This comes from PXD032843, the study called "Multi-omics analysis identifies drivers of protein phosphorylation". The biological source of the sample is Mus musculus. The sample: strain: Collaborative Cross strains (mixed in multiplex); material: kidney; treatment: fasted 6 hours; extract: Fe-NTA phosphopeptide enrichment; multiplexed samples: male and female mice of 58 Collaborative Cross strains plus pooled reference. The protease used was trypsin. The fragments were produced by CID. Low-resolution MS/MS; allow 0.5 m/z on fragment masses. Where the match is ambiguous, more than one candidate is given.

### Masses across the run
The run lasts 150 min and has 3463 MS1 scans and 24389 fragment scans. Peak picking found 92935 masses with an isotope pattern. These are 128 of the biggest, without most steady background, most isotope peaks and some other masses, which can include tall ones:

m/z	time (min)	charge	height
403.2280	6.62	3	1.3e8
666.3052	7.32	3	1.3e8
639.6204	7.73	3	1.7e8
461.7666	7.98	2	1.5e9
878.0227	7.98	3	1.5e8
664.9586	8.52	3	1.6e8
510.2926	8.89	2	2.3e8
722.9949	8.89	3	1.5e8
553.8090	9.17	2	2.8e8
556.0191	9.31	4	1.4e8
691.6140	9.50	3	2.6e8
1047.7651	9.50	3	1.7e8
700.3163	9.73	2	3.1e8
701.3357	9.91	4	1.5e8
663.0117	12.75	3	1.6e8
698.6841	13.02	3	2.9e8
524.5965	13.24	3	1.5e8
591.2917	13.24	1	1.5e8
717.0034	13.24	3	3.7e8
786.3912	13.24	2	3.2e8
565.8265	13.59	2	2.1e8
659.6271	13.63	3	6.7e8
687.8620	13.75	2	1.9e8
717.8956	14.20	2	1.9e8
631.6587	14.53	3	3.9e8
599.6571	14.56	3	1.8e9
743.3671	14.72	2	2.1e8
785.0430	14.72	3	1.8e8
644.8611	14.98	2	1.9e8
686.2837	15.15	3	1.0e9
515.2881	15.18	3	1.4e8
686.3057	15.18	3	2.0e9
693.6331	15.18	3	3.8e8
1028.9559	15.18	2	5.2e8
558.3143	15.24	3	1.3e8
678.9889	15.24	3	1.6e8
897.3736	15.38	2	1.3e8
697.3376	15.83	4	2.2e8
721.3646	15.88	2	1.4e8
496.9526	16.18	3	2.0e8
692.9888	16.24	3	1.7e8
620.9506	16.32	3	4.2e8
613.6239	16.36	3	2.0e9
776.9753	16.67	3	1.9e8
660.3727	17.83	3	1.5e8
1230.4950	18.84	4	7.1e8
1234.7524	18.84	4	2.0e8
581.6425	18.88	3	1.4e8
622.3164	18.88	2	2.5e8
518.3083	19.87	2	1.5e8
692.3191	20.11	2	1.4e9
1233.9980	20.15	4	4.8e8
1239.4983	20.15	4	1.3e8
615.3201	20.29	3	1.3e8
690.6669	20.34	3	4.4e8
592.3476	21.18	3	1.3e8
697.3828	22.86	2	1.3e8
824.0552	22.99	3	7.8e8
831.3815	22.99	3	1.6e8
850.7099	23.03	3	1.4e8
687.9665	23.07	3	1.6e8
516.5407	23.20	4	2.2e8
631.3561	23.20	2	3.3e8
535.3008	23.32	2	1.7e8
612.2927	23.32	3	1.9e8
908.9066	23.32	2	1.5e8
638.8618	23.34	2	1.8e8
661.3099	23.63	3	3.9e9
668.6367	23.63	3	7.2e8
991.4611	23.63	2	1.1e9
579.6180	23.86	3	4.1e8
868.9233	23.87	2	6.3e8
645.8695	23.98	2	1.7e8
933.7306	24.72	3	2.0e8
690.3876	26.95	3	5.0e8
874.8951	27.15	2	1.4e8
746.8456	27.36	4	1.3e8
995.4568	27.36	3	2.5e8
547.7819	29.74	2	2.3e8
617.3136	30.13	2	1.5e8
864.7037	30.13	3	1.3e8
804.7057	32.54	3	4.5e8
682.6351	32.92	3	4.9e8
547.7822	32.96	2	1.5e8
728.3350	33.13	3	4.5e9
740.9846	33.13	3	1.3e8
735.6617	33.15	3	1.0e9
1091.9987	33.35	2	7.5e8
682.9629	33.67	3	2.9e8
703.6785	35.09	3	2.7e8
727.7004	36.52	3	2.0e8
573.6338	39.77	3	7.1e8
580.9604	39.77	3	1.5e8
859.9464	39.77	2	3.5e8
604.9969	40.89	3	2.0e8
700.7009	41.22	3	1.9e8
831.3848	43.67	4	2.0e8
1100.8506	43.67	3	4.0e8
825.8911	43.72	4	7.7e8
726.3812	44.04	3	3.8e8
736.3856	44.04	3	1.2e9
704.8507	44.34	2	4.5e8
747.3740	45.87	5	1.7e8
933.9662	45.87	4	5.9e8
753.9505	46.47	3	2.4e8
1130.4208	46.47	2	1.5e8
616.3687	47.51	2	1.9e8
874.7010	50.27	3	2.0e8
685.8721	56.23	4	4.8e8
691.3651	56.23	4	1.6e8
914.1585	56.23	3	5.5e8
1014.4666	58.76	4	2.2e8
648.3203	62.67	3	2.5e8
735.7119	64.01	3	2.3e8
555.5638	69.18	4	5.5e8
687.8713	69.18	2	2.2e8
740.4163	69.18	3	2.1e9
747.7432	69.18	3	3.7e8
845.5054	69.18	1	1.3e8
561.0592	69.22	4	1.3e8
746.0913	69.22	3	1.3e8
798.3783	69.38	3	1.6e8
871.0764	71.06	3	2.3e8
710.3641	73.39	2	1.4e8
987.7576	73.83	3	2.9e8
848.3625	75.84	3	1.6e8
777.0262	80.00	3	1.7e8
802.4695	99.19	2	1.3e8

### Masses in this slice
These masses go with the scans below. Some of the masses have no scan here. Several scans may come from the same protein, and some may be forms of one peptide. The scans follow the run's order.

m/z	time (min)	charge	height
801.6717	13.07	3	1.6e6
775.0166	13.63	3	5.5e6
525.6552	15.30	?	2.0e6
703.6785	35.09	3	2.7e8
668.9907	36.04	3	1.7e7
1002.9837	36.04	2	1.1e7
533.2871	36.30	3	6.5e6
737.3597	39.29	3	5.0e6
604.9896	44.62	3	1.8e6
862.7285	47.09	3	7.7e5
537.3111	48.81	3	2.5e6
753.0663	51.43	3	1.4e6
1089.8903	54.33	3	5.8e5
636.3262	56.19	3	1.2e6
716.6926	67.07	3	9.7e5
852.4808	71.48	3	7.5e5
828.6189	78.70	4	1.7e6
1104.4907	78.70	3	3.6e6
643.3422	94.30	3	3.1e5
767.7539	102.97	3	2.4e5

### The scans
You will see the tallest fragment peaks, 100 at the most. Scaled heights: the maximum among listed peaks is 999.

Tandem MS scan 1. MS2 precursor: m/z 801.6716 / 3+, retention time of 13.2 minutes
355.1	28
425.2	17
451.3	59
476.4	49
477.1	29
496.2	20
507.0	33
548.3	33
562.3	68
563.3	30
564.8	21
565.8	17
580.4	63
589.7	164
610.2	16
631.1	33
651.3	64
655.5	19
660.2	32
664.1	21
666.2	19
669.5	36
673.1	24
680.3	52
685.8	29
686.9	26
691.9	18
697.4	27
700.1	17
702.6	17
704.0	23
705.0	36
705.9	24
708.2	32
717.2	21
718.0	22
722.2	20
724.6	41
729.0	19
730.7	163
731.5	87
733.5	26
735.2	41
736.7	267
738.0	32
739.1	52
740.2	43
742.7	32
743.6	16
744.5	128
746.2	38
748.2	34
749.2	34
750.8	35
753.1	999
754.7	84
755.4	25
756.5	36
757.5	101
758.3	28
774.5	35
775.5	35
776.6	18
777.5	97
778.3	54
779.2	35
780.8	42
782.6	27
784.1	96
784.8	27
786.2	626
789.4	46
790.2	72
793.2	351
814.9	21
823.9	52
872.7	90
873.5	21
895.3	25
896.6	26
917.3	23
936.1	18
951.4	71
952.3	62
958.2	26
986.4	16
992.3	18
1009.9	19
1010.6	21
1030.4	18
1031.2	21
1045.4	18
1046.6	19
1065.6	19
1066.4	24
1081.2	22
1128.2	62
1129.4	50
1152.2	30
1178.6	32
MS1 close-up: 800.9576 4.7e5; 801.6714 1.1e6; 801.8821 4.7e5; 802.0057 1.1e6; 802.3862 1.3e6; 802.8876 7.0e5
Putative peptide: (+304.21)-STS(+79.97)PC(+57.02)QT(+79.97)PEPDNEAHIR
Probability correct: 60%
Other candidates: (+304.21)-S(+79.97)TSPC(+57.02)QT(+79.97)PEPDNEAHIR - 20%; (+304.21)-ST(+79.97)SPC(+57.02)QT(+79.97)PEPDNEAHIR - 10%
Too few site-determining ions to place the modification firmly.
Source protein: Ubiquitin carboxyl-terminal hydrolase 20 (Usp20, Q8C6M1)
Interpreted peaks for the leading candidate:
496.2	y4
951.4	y8
589.7	y10^2+ +PE
872.7	y14^2+
660.2	b3 +(+304.21)-STS(+79.97)
757.5	b4 +P
917.3	b5 +C(+57.02)
562.3	b3-H3PO4
784.1	b11-H3PO4^2+
563.3	b3-H3PO4 13C
758.3	b4 13C

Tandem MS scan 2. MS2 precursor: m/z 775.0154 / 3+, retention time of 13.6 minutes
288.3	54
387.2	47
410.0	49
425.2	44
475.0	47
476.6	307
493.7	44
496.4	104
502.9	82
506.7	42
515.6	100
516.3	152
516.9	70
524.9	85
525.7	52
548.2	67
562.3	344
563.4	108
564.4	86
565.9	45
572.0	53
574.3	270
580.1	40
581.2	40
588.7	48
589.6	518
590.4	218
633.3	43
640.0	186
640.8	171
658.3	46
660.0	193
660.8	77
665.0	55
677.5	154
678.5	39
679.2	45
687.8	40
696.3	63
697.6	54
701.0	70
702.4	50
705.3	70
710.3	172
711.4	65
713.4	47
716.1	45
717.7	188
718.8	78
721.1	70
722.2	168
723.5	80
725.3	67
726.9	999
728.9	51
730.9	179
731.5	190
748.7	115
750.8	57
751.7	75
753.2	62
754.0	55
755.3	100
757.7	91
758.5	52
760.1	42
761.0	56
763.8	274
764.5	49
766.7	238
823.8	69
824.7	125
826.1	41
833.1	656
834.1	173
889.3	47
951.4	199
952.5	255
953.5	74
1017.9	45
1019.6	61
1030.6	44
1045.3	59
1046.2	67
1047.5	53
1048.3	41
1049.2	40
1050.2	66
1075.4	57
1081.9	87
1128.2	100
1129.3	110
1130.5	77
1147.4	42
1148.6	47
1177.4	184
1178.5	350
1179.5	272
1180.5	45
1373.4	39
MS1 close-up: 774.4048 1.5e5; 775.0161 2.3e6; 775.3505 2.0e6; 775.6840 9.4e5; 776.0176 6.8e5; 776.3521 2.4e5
Putative peptide: (+304.21)-STS(+79.97)PC(+57.02)QTPEPDNEAHIR
Probability correct: 70%
Other candidates: (+304.21)-S(+79.97)TSPC(+57.02)QTPEPDNEAHIR - 10%; (+304.21)-STSPC(+57.02)QT(+79.97)PEPDNEAHIR - 10%; (+304.21)-ST(+79.97)SPC(+57.02)QTPEPDNEAHIR - 5%
Too few site-determining ions to place the modification firmly.
Source protein: Ubiquitin carboxyl-terminal hydrolase 20 (Usp20, Q8C6M1)
Interpreted peaks for the leading candidate:
425.2	y3 +HIR
496.4	y4 +A
951.4	y8
476.6	y8^2+
1177.4	y10 +PE
589.6	y10^2+
640.0	y11^2+ +T
1045.3	b6
722.2	y6-NH3
562.3	b3-H3PO4
1129.3	b7-NH3
563.4	b3-H3PO4 13C
1130.5	b7-NH3 13C

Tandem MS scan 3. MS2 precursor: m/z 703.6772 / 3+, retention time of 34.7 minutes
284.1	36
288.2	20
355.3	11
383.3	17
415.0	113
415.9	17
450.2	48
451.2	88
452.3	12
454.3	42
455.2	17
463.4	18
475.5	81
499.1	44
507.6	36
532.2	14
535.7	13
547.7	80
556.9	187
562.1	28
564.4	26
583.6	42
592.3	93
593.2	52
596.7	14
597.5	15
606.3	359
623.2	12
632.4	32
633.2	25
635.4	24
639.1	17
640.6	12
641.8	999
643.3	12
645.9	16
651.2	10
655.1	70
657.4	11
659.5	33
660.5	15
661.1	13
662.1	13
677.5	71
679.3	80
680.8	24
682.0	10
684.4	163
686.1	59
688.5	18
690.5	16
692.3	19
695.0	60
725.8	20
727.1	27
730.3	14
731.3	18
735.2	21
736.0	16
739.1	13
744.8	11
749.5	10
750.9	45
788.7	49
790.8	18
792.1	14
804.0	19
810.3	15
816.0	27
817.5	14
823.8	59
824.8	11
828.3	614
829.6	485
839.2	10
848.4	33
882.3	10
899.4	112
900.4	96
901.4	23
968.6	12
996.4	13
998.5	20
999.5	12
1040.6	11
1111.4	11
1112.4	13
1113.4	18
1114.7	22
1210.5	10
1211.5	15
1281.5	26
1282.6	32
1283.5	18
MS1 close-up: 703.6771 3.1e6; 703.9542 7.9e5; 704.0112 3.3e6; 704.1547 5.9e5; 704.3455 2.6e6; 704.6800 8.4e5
Putative peptide: (+304.21)-STS(+79.97)PAPADVAPAQEDLR
Probability correct: 55%
Other candidates: (+304.21)-S(+79.97)TSPAPADVAPAQEDLR - 30%; (+304.21)-ST(+79.97)SPAPADVAPAQEDLR - 10%
Too few site-determining ions to place the modification firmly.
Source protein: Ras GTPase-activating protein-binding protein 1 (G3bp1, P97855)
Interpreted peaks for the leading candidate:
899.4	y8
450.2	y8^2+
606.3	b9^2+
562.1	b3-H3PO4
659.5	b4-H3PO4
592.3	b10-H3PO4^2+
680.8	b11-H2O^2+
415.0	y7^2+ or b5^2+
547.7	b8-H2O^2+ or b8-NH3^2+
641.8	y12^2+ or b10^2+
828.3	y7 or b5
660.5	b4-H3PO4 13C

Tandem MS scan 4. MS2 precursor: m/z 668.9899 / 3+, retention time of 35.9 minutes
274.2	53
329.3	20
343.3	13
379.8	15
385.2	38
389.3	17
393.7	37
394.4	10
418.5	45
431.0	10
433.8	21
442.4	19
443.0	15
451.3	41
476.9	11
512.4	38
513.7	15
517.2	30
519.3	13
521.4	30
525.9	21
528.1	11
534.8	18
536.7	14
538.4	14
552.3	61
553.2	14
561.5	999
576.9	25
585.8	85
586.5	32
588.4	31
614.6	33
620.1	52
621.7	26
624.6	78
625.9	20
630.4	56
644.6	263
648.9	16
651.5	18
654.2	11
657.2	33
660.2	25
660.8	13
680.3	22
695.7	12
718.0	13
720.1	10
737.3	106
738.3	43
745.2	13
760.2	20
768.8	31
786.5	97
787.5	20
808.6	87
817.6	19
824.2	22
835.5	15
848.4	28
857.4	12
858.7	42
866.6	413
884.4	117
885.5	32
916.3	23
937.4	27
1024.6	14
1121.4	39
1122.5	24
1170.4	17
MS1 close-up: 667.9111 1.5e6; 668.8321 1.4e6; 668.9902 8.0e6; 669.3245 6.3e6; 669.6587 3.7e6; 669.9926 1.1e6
Putative peptide: (+304.21)-TLS(+79.97)PTPSAEGYQDVR
Probability correct: 95%
Source protein: Actin-binding LIM protein 1 (Ablim1, Q8K4G5)
Interpreted peaks:
274.2	y2 +VR
517.2	y4 +QD
680.3	y5 +Y
737.3	y6 +G
433.8	y7^2+ +E
937.4	y8 +A
561.5	y10^2+ +PS
660.2	y12^2+ +PT
884.4	b5
808.6	b12^2+
866.6	b13^2+ +D
848.4	y7-H2O
588.4	b3-H3PO4
786.5	b5-H3PO4
521.4	b8-H3PO4^2+
585.8	b9-H3PO4^2+
738.3	y6 13C
787.5	b5-H3PO4 13C
885.5	b5 13C

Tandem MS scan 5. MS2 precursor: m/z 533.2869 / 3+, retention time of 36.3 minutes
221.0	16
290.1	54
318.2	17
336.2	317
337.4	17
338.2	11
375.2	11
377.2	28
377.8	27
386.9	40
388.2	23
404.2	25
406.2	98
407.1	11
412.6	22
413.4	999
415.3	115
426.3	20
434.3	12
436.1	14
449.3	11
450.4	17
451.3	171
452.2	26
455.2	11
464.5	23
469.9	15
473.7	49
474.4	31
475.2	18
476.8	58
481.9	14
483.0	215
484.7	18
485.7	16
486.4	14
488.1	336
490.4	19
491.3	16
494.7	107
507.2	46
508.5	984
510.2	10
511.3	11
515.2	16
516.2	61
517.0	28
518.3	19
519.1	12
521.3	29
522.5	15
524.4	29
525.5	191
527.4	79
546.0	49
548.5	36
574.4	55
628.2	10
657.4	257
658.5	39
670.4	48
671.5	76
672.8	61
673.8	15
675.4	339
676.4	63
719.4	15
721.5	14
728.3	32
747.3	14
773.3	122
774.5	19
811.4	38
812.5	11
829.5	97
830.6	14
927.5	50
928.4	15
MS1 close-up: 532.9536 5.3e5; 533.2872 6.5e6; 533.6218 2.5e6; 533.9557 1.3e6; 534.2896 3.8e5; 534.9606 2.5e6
Putative peptide: (+304.21)-TS(+79.97)SLPGYGK(+304.21)
Probability correct: 50%
Other candidates: (+304.21)-TSS(+79.97)LPGYGK(+304.21) - 45%; (+304.21)-T(+79.97)SSLPGYGK(+304.21) - 5%
Too few site-determining ions to place the modification firmly.
Source protein: Actin-binding LIM protein 1 (Ablim1, Q8K4G5)
Interpreted peaks for the leading candidate:
451.3	y1 +K(+304.21)
508.5	y2 +G
671.5	y3 +Y
336.2	y3^2+
728.3	y4 +G
413.4	y5^2+ +P
406.2	b1 +(+304.21)-T
773.3	b4 +S(+79.97)SL
927.5	b6 +PG
546.0	b7^2+ +Y
574.4	b8^2+ +G
675.4	b4-H3PO4
386.9	b5-H3PO4^2+
829.5	b6-H3PO4
415.3	b6-H3PO4^2+
525.5	b8-H3PO4^2+
407.1	b1 13C
452.2	y1 13C
676.4	b4-H3PO4 13C
774.5	b4 13C
830.6	b6-H3PO4 13C
928.4	b6 13C

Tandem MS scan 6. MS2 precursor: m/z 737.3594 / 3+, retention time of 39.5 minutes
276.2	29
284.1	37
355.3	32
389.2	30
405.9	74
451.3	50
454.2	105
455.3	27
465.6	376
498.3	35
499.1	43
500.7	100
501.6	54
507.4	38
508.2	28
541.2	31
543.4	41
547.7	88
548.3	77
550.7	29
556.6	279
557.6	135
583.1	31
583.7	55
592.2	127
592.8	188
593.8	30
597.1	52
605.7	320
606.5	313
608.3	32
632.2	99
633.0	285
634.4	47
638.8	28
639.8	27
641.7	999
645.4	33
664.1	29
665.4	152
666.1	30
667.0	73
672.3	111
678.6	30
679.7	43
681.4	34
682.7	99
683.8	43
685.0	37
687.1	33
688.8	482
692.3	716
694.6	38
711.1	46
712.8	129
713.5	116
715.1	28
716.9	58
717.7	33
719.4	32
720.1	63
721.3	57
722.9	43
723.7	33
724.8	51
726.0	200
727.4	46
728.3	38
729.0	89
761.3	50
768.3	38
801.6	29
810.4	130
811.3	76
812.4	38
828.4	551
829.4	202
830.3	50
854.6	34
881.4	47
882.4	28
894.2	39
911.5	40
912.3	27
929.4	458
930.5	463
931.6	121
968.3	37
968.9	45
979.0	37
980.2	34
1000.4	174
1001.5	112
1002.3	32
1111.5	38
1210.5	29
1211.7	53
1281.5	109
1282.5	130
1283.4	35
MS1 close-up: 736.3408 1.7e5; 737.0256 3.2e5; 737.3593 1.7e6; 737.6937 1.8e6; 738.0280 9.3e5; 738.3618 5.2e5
Putative peptide: (+304.21)-STS(+79.97)PAPADVAPAQEDLRT
Probability correct: 80%
Other candidates: (+304.21)-S(+79.97)TSPAPADVAPAQEDLRT - 10%; (+304.21)-ST(+79.97)SPAPADVAPAQEDLRT - 10%
Too few site-determining ions to place the modification firmly.
Source protein: Ras GTPase-activating protein-binding protein 1 (G3bp1, P97855)
Interpreted peaks for the leading candidate:
276.2	y2 +RT
389.2	y3 +L
761.3	y6 +QED
929.4	y8 +PA
1000.4	y9 +A
500.7	y9^2+
692.3	y13^2+
727.4	y14^2+ +A
828.4	b5
1111.5	b8 +PAD
1210.5	b9 +V
605.7	b9^2+
1281.5	b10 +A
641.7	b10^2+
682.7	y13-H2O^2+
592.8	b10-H3PO4^2+
556.6	b9-H3PO4^2+ or b8^2+
632.2	a3 or b10-H2O^2+
810.4	b5-H2O or y16-H3PO4^2+
829.4	b5 13C
1001.5	y9 13C

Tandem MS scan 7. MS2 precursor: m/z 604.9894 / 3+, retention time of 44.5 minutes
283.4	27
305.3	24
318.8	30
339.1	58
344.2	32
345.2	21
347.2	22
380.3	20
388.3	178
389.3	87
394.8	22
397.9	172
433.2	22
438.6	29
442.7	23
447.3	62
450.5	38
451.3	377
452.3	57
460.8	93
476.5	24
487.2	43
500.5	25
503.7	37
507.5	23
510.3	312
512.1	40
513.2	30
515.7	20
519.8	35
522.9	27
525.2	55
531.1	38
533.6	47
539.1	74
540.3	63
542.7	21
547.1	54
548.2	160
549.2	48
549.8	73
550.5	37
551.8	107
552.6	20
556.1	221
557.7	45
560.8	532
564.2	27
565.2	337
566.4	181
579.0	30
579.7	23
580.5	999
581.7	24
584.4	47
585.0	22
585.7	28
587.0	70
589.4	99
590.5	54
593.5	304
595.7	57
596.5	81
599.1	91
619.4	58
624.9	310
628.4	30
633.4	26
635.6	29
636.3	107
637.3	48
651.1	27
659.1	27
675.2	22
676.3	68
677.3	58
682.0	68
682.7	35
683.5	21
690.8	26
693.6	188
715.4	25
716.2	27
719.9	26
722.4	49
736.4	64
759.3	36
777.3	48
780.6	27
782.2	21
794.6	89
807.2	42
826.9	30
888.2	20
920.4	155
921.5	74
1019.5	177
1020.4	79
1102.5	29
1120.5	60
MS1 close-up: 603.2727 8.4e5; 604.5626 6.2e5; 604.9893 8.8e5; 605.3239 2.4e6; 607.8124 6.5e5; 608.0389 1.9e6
Putative peptide: (+42.01)-SS(+79.97)SRPVALVTGANK(+304.21)
Probability correct: 40%
Other candidates: (+42.01)-SSS(+79.97)RPVALVTGANK(+304.21) - 40%; (+42.01)-S(+79.97)SSRPVALVTGANK(+304.21) - 15%
Too few site-determining ions to place the modification firmly.
Source protein: Carbonyl reductase [NADPH] 1 (Cbr1, P48758)
Interpreted peaks for the leading candidate:
451.3	y1 +K(+304.21)
565.2	y2 +N
636.3	y3 +A
693.6	y4 +G
794.6	y5 +T
397.9	y5^2+
736.4	b6
920.4	b8 +AL
460.8	b8^2+
1019.5	b9 +V
510.3	b9^2+
1120.5	b10 +T
560.8	b10^2+
624.9	b12^2+ +GA
548.2	y2-NH3
556.1	y13-H2O^3+
551.8	b10-H2O^2+
599.1	p-H2O^3+
452.3	y1 13C
549.2	y2-NH3 13C
1020.4	b9 13C

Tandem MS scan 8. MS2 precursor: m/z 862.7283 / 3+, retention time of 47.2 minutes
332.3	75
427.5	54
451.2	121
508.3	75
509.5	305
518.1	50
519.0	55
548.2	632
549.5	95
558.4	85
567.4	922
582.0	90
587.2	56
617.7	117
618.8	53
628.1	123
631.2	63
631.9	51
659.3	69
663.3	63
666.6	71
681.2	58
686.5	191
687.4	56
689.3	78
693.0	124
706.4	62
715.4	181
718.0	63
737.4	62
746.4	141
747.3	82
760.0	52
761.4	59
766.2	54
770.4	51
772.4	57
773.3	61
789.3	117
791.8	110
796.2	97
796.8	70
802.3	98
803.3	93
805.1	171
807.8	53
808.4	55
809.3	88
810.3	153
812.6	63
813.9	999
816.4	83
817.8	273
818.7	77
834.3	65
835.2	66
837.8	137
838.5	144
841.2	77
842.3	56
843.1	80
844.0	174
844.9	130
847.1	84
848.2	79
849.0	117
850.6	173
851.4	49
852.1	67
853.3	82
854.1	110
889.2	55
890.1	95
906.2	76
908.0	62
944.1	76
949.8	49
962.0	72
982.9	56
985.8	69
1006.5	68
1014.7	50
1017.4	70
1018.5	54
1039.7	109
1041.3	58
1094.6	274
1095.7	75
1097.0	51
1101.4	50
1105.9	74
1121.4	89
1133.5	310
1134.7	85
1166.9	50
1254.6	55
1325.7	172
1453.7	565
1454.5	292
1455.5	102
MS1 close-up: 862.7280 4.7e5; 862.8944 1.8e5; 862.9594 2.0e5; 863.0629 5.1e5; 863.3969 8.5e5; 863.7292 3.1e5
Putative peptide: (+304.21)-DC(+57.02)LC(+57.02)QLC(+57.02)AQPM(+15.99)SSS(+79.97)PK(+304.21)
Probability correct: 95%
Source protein: Actin-binding LIM protein 1 (Ablim1, Q8K4G5)
Interpreted peaks:
451.2	y1 +K(+304.21)
548.2	y2 +P
715.4	y3 +S(+79.97)
802.3	y4 +S
1133.5	y7 +PM(+15.99)S
567.4	y7^2+
853.3	b4
1094.6	b6 +QL
1254.6	b7 +C(+57.02)
1325.7	b8 +A
663.3	b8^2+
1453.7	b9 +Q
1095.7	b6 13C
1134.7	y7 13C
1454.5	b9 13C

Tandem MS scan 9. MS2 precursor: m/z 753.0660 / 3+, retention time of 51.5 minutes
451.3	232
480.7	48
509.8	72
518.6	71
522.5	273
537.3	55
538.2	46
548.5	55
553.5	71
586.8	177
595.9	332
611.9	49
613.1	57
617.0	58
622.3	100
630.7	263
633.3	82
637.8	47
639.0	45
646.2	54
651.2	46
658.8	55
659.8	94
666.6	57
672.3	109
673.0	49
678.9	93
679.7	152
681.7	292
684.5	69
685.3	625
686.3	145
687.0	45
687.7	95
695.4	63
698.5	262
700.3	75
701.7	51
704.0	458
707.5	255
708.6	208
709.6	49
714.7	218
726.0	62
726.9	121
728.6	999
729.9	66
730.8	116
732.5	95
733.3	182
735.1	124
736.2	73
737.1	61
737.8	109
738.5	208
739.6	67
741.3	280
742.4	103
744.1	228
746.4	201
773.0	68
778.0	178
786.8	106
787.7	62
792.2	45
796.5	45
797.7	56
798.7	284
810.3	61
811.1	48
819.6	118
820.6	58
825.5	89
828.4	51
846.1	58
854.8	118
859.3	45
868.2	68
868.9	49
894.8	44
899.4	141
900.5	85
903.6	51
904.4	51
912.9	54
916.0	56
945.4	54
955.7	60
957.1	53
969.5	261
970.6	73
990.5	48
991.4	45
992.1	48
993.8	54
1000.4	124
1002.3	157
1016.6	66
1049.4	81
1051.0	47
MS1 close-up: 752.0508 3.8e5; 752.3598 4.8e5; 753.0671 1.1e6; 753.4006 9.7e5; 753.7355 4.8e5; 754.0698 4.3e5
Putative peptide: (+304.21)-PGSSIPGS(+79.97)PGHTIYAK(+304.21)
Probability correct: 50%
Other candidates: (+304.21)-PGSS(+79.97)IPGSPGHTIYAK(+304.21) - 35%; (+304.21)-PGS(+79.97)SIPGSPGHTIYAK(+304.21) - 15%
Too few site-determining ions to place the modification firmly.
Source protein: Actin-binding LIM protein 1 (Ablim1, Q8K4G5)
Interpreted peaks for the leading candidate:
451.3	y1 +K(+304.21)
685.3	y3 +YA
899.4	y5 +TI
595.9	y8^2+ +PGH
633.3	b4
746.4	b5 +I
786.8	b13^2+
825.5	b6-H2O
969.5	b8-H3PO4
819.6	b14-H3PO4^2+
679.7	b11^2+ or y9^2+
686.3	y3 13C
970.6	b8-H3PO4 13C

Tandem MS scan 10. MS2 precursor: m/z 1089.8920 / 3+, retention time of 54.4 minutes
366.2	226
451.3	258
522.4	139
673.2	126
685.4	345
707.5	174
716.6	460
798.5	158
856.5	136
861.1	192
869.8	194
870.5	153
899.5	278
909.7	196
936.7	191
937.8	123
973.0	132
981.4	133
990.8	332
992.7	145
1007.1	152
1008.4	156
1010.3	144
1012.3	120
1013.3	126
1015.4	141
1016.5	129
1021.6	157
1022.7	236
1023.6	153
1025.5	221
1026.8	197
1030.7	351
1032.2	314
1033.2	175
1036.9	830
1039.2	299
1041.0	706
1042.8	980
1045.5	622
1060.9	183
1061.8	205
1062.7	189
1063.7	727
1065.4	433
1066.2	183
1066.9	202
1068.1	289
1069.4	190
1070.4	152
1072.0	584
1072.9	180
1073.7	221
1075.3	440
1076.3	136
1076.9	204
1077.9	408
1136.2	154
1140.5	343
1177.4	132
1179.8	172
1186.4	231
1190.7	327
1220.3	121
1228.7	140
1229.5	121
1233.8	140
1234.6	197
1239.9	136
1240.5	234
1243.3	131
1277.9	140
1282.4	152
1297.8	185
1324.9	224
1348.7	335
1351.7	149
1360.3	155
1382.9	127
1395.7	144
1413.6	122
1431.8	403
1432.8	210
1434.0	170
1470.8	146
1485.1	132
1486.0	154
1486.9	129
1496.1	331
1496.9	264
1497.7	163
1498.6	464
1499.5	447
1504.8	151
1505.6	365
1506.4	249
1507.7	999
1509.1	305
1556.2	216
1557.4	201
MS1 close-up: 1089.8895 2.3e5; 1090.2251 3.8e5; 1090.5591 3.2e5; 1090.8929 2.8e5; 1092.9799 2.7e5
Putative peptide: (+304.21)-TS(+79.97)SESIYSRPGSSIPGSPGHTIYAK(+304.21)
Probability correct: 25%
Other candidates: (+304.21)-TSS(+79.97)ESIYSRPGSSIPGSPGHTIYAK(+304.21) - 25%; (+304.21)-TSSESIYS(+79.97)RPGSSIPGSPGHTIYAK(+304.21) - 20%; (+304.21)-TSSES(+79.97)IYSRPGSSIPGSPGHTIYAK(+304.21) - 15%
Too few site-determining ions to place the modification firmly.
Source protein: Actin-binding LIM protein 1 (Ablim1, Q8K4G5)
Interpreted peaks for the leading candidate:
451.3	y1 +K(+304.21)
522.4	y2 +A
685.4	y3 +Y
798.5	y4 +I
899.5	y5 +T
1190.7	y8 +PGH
1277.9	y9 +S
1431.8	y11 +PG
716.6	y11^2+
1015.4	y17^2+
1140.5	y19^2+ +YS
1240.5	y21^2+ +SI
1348.7	y23^2+ +SE
1395.7	b9
1382.9	y24-H3PO4^2+
990.8	b17-H3PO4^2+
1030.7	b17-H2O^2+
1136.2	b20-H3PO4^2+
1243.3	b22-H3PO4^2+
1324.9	b23-H3PO4^2+
1360.3	b24-H3PO4^2+
1039.2	b18-H3PO4^2+ or b17^2+
1432.8	y11 13C

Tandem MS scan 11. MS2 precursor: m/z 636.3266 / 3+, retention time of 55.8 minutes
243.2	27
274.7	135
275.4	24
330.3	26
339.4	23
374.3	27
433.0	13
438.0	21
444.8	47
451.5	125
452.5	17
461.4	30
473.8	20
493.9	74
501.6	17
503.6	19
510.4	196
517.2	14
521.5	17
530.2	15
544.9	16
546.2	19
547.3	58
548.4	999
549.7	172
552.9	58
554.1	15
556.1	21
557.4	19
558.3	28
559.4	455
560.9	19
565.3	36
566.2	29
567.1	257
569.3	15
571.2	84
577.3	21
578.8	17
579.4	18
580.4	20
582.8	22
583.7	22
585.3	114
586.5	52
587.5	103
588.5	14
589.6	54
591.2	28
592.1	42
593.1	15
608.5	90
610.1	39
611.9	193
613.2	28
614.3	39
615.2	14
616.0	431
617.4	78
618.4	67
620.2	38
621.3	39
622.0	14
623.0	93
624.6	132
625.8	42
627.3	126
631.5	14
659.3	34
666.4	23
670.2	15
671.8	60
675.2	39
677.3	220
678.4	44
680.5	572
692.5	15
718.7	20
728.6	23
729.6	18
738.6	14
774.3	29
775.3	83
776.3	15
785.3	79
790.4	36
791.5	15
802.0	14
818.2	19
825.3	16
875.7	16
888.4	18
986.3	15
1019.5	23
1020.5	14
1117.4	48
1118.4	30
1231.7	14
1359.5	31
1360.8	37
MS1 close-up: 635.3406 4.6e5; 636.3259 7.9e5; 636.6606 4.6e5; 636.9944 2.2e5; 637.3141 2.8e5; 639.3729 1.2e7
Putative peptide: (+304.21)-GVS(+79.97)M(+15.99)PNMLEPK(+304.21)
Probability correct: 99%
Source protein: Actin-binding LIM protein 1 (Ablim1, Q8K4G5)
Interpreted peaks:
451.5	y1 +K(+304.21)
548.4	y2 +P
274.7	y2^2+
790.4	y4 +LE
775.3	b4
493.9	b6^2+ +PN
1117.4	b7 +M
559.4	b7^2+
616.0	b8^2+ +L
1359.5	b9 +E
680.5	b9^2+
659.3	y3-H2O
774.3	b5-H3PO4
888.4	b6-H3PO4
444.8	b6-H3PO4^2+
1019.5	b7-H3PO4
510.4	b7-H3PO4^2+
567.1	y7^2+ or b8-H3PO4^2+
677.3	y3 or b4-H3PO4
452.5	y1 13C
776.3	b4 13C
791.5	y4 13C
1020.5	b7-H3PO4 13C
1118.4	b7 13C

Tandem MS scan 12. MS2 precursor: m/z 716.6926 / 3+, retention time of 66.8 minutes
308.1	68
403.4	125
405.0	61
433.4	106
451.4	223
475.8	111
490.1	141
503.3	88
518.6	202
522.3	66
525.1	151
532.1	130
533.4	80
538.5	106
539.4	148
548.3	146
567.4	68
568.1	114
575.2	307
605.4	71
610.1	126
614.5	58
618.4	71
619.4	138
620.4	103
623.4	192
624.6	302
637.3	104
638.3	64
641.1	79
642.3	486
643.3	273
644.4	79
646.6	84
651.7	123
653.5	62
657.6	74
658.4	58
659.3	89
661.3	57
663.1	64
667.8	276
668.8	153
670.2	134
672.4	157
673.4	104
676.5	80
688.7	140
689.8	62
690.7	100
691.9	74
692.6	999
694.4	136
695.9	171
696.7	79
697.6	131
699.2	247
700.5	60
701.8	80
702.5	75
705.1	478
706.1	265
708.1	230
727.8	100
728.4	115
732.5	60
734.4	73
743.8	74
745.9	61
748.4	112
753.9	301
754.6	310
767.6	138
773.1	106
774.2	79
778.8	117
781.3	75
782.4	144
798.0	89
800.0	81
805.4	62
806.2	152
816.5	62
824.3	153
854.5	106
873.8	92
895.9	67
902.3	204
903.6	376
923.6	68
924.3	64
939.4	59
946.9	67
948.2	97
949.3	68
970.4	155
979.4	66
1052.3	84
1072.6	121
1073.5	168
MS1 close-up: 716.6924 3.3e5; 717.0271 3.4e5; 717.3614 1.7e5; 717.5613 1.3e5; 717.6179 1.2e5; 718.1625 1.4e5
Putative peptide: (+304.21)-HSLPS(+79.97)GLGLSETQITSH
Probability correct: 90%
Other candidates: (+304.21)-HS(+79.97)LPSGLGLSETQITSH - 5%
Too few site-determining ions to place the modification firmly.
Source protein: Arfaptin-1 (Arfip1, G5E8V9)
Interpreted peaks for the leading candidate:
902.3	y8
1072.6	y10 +GL
753.9	y14^2+
642.3	b3 +(+304.21)-HSL
782.4	b12^2+
405.0	b5-H3PO4^2+
433.4	b6-H3PO4^2+
518.6	b8-H3PO4^2+
575.2	b9-H3PO4^2+
618.4	b10-H3PO4^2+
948.2	b16-H3PO4^2+
614.5	a3
705.1	y13^2+ or y14-H3PO4^2+

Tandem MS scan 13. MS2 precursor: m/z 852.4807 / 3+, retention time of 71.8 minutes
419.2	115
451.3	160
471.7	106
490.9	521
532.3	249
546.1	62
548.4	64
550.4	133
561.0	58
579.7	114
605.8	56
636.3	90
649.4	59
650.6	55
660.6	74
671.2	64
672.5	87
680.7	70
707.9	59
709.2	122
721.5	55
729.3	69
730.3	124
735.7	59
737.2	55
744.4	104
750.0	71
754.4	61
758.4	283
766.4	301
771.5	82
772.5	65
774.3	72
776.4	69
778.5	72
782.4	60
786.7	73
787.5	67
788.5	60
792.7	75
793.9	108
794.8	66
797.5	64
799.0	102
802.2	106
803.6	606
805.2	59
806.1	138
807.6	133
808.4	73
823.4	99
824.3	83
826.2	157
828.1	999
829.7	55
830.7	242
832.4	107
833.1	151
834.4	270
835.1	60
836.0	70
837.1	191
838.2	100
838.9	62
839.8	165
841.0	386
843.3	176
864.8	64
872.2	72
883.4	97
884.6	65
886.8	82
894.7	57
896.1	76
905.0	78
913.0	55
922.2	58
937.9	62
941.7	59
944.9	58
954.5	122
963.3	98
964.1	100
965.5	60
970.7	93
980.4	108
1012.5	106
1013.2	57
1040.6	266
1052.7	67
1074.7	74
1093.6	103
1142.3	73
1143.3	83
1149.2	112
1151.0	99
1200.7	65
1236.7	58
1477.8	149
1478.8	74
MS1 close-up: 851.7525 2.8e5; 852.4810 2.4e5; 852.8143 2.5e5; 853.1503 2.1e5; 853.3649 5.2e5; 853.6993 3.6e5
Putative peptide: (+304.21)-NLPPSGAVPVTGT(+79.97)PPHVVK(+304.21)
Probability correct: 90%
Other candidates: (+304.21)-NLPPSGAVPVT(+79.97)GTPPHVVK(+304.21) - 10%
Too few site-determining ions to place the modification firmly.
Source protein: Ras GTPase-activating protein-binding protein 1 (G3bp1, P97855)
Interpreted peaks for the leading candidate:
451.3	y1 +K(+304.21)
550.4	y2 +V
649.4	y3 +V
883.4	y5 +PH
490.9	y6^2+ +P
758.4	y11^2+
843.3	y13^2+ +AV
964.1	y16^2+ +PSG
1012.5	y17^2+ +P
419.2	b1 +(+304.21)-N
1040.6	b8
1236.7	b10 +PV
837.1	b14^2+
1200.7	y8-H2O
799.0	y12-H2O^2+
1477.8	b13-H3PO4
828.1	b14-H2O^2+
905.0	b16-H3PO4^2+
532.3	b2 or y2-H2O
954.5	b16^2+ or b17-H3PO4^2+
884.6	y5 13C
1478.8	b13-H3PO4 13C

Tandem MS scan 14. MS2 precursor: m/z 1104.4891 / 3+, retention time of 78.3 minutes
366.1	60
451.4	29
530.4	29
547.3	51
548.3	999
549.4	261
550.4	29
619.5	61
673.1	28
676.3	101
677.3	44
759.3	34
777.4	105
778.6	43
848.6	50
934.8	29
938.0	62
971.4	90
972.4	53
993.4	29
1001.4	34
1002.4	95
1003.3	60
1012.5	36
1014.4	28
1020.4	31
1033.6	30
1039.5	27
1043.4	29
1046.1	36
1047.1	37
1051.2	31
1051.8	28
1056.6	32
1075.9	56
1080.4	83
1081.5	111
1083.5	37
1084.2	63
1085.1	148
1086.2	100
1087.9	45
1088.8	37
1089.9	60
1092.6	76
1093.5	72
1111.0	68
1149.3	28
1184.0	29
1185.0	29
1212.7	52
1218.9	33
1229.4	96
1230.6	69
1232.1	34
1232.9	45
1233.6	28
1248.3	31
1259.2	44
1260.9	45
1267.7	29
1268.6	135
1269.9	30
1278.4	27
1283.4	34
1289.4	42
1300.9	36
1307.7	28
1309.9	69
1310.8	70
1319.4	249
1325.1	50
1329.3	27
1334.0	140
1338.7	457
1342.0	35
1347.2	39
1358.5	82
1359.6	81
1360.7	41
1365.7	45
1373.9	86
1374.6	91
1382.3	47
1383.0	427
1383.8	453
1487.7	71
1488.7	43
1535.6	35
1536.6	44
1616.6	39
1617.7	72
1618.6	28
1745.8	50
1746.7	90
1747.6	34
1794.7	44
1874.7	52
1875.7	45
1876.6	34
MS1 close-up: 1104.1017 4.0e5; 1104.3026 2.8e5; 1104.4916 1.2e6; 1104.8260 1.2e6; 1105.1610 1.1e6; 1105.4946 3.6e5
Putative peptide: (+304.21)-GDLS(+79.97)DVEEEEEEEMDVDEATGAPK(+304.21)
Probability correct: 99%
Source protein: Paired amphipathic helix protein Sin3a (Sin3a, Q60520)
Interpreted peaks:
451.4	y1 +K(+304.21)
548.3	y2 +P
676.3	y4 +GA
777.4	y5 +T
1092.6	y8 +DEA
971.4	b6
1229.4	b8 +EE
1358.5	b9 +E
1487.7	b10 +E
1616.6	b11 +E
1745.8	b12 +E
1874.7	b13 +E
1383.0	b22^2+
1002.4	b7-H3PO4
1334.0	b22-H3PO4^2+
1373.9	b22-H2O^2+ or b22-NH3^2+
549.4	y2 13C
677.3	y4 13C
778.6	y5 13C
972.4	b6 13C
1230.6	b8 13C
1359.6	b9 13C
1488.7	b10 13C
1875.7	b13 13C

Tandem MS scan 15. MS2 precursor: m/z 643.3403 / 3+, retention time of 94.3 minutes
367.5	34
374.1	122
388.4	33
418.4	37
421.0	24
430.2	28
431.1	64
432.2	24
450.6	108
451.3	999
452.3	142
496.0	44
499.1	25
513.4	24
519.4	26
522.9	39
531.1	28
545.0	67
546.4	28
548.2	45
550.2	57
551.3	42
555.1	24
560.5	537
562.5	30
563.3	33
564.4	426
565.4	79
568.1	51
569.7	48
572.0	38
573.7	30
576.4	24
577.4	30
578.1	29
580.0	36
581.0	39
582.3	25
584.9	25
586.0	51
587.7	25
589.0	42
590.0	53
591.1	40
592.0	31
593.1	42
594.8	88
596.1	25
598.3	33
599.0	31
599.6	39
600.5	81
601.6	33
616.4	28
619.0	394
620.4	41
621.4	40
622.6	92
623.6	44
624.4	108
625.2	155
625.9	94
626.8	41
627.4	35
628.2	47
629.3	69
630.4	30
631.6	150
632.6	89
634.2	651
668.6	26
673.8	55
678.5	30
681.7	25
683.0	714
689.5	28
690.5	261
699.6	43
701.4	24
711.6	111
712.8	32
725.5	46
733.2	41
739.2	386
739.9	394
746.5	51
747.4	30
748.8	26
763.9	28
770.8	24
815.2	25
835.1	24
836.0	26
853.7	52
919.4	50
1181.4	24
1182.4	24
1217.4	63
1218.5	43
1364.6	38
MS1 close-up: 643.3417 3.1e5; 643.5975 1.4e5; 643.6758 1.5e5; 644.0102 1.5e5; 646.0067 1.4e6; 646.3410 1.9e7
Putative peptide: (+304.21)-LTLS(+79.97)C(+57.02)EEFIK(+304.21)
Probability correct: 95%
Source protein: Persulfide dioxygenase ETHE1, mitochondrial (Ethe1, Q9DCM0)
Interpreted peaks:
451.3	y1 +K(+304.21)
564.4	y2 +I
711.6	y3 +F
418.4	b1 +(+304.21)-L
519.4	b2 +T
1364.6	b8
683.0	b8^2+
739.2	b9^2+ +I
701.4	b4-H3PO4
560.5	b7-H3PO4^2+
634.2	b8-H3PO4^2+
690.5	b9-H3PO4^2+
452.3	y1 13C
712.8	y3 13C

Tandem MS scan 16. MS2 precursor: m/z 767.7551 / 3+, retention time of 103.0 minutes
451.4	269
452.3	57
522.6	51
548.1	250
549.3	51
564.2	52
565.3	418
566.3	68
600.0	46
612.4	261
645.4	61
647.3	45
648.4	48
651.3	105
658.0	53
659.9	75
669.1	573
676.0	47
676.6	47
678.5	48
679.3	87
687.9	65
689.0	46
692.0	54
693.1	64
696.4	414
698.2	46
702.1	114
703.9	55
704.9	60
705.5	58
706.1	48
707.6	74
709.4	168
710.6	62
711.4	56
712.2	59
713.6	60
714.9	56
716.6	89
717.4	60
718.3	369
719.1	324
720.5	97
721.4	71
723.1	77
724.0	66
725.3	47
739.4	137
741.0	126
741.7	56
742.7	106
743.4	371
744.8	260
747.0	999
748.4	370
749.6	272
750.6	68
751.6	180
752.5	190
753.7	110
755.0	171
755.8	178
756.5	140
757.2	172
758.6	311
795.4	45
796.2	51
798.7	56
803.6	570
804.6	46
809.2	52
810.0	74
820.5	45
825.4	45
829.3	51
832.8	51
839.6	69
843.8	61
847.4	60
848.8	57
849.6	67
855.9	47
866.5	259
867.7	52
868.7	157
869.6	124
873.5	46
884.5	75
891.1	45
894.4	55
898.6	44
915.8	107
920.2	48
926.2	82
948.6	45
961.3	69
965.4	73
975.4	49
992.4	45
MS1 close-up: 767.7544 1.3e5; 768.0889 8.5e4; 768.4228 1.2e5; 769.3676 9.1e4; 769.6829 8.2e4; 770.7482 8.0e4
Putative peptide: (+304.21)-SETITEEELVGLMNK(+304.21)
Probability correct: 98%
Source protein: Carbonyl reductase [NADPH] 1 (Cbr1, P48758)
Interpreted peaks:
451.4	y1 +K(+304.21)
565.3	y2 +N
696.4	y3 +M
866.5	y5 +GL
548.1	b7^2+
612.4	b8^2+ +E
718.3	b10^2+ +LV
747.0	b11^2+ +G
803.6	b12^2+ +L
926.2	b14^2+ +MN
679.3	y3-NH3
709.4	b10-H2O^2+
669.1	y9^2+ or b9^2+
452.3	y1 13C
566.3	y2 13C

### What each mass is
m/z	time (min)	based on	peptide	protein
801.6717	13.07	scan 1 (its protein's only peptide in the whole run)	(+304.21)-STS(+79.97)PC(+57.02)QT(+79.97)PEPDNEAHIR (site uncertain)	Usp20 (rests on one peptide)
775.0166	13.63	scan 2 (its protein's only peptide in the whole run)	(+304.21)-STS(+79.97)PC(+57.02)QTPEPDNEAHIR (site uncertain)	Usp20 (rests on one peptide)
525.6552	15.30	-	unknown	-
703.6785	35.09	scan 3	(+304.21)-STS(+79.97)PAPADVAPAQEDLR (site uncertain)	G3bp1
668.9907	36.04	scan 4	(+304.21)-TLS(+79.97)PTPSAEGYQDVR	Ablim1
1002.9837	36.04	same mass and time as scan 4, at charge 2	(+304.21)-TLS(+79.97)PTPSAEGYQDVR	Ablim1
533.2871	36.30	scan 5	(+304.21)-TS(+79.97)SLPGYGK(+304.21) (site uncertain)	Ablim1
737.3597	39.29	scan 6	(+304.21)-STS(+79.97)PAPADVAPAQEDLRT (site uncertain)	G3bp1
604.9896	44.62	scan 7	(+42.01)-SS(+79.97)SRPVALVTGANK(+304.21) (site uncertain)	Cbr1
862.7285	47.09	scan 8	(+304.21)-DC(+57.02)LC(+57.02)QLC(+57.02)AQPM(+15.99)SSS(+79.97)PK(+304.21)	Ablim1
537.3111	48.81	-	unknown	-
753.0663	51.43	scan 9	(+304.21)-PGSSIPGS(+79.97)PGHTIYAK(+304.21) (site uncertain)	Ablim1
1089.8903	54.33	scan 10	(+304.21)-TS(+79.97)SESIYSRPGSSIPGSPGHTIYAK(+304.21) (site uncertain)	Ablim1
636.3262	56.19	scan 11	(+304.21)-GVS(+79.97)M(+15.99)PNMLEPK(+304.21)	Ablim1
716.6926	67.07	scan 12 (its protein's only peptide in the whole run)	(+304.21)-HSLPS(+79.97)GLGLSETQITSH (site uncertain)	Arfip1 (rests on one peptide)
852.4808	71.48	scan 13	(+304.21)-NLPPSGAVPVTGT(+79.97)PPHVVK(+304.21) (site uncertain)	G3bp1
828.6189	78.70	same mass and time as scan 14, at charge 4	(+304.21)-GDLS(+79.97)DVEEEEEEEMDVDEATGAPK(+304.21)	Sin3a
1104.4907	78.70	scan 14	(+304.21)-GDLS(+79.97)DVEEEEEEEMDVDEATGAPK(+304.21)	Sin3a
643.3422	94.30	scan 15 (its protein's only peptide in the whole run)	(+304.21)-LTLS(+79.97)C(+57.02)EEFIK(+304.21)	Ethe1 (rests on one peptide)
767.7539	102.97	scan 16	(+304.21)-SETITEEELVGLMNK(+304.21)	Cbr1

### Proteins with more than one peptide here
- Scans 3, 6 and 13: 3 peptides of Ras GTPase-activating protein-binding protein 1 (G3bp1, P97855). These scans cover residues 229-246 and 256-274 of its 465 residues.
- Scans 4, 5, 8, 9, 10 and 11: 6 peptides of Actin-binding LIM protein 1 (Ablim1, Q8K4G5). These scans cover residues 203-218, 395-419, 473-487, 736-744 and 787-797 of its 861 residues.
- Scans 7 and 16: 2 peptides of Carbonyl reductase [NADPH] 1 (Cbr1, P48758). These scans cover residues 2-15 and 160-174 of its 277 residues.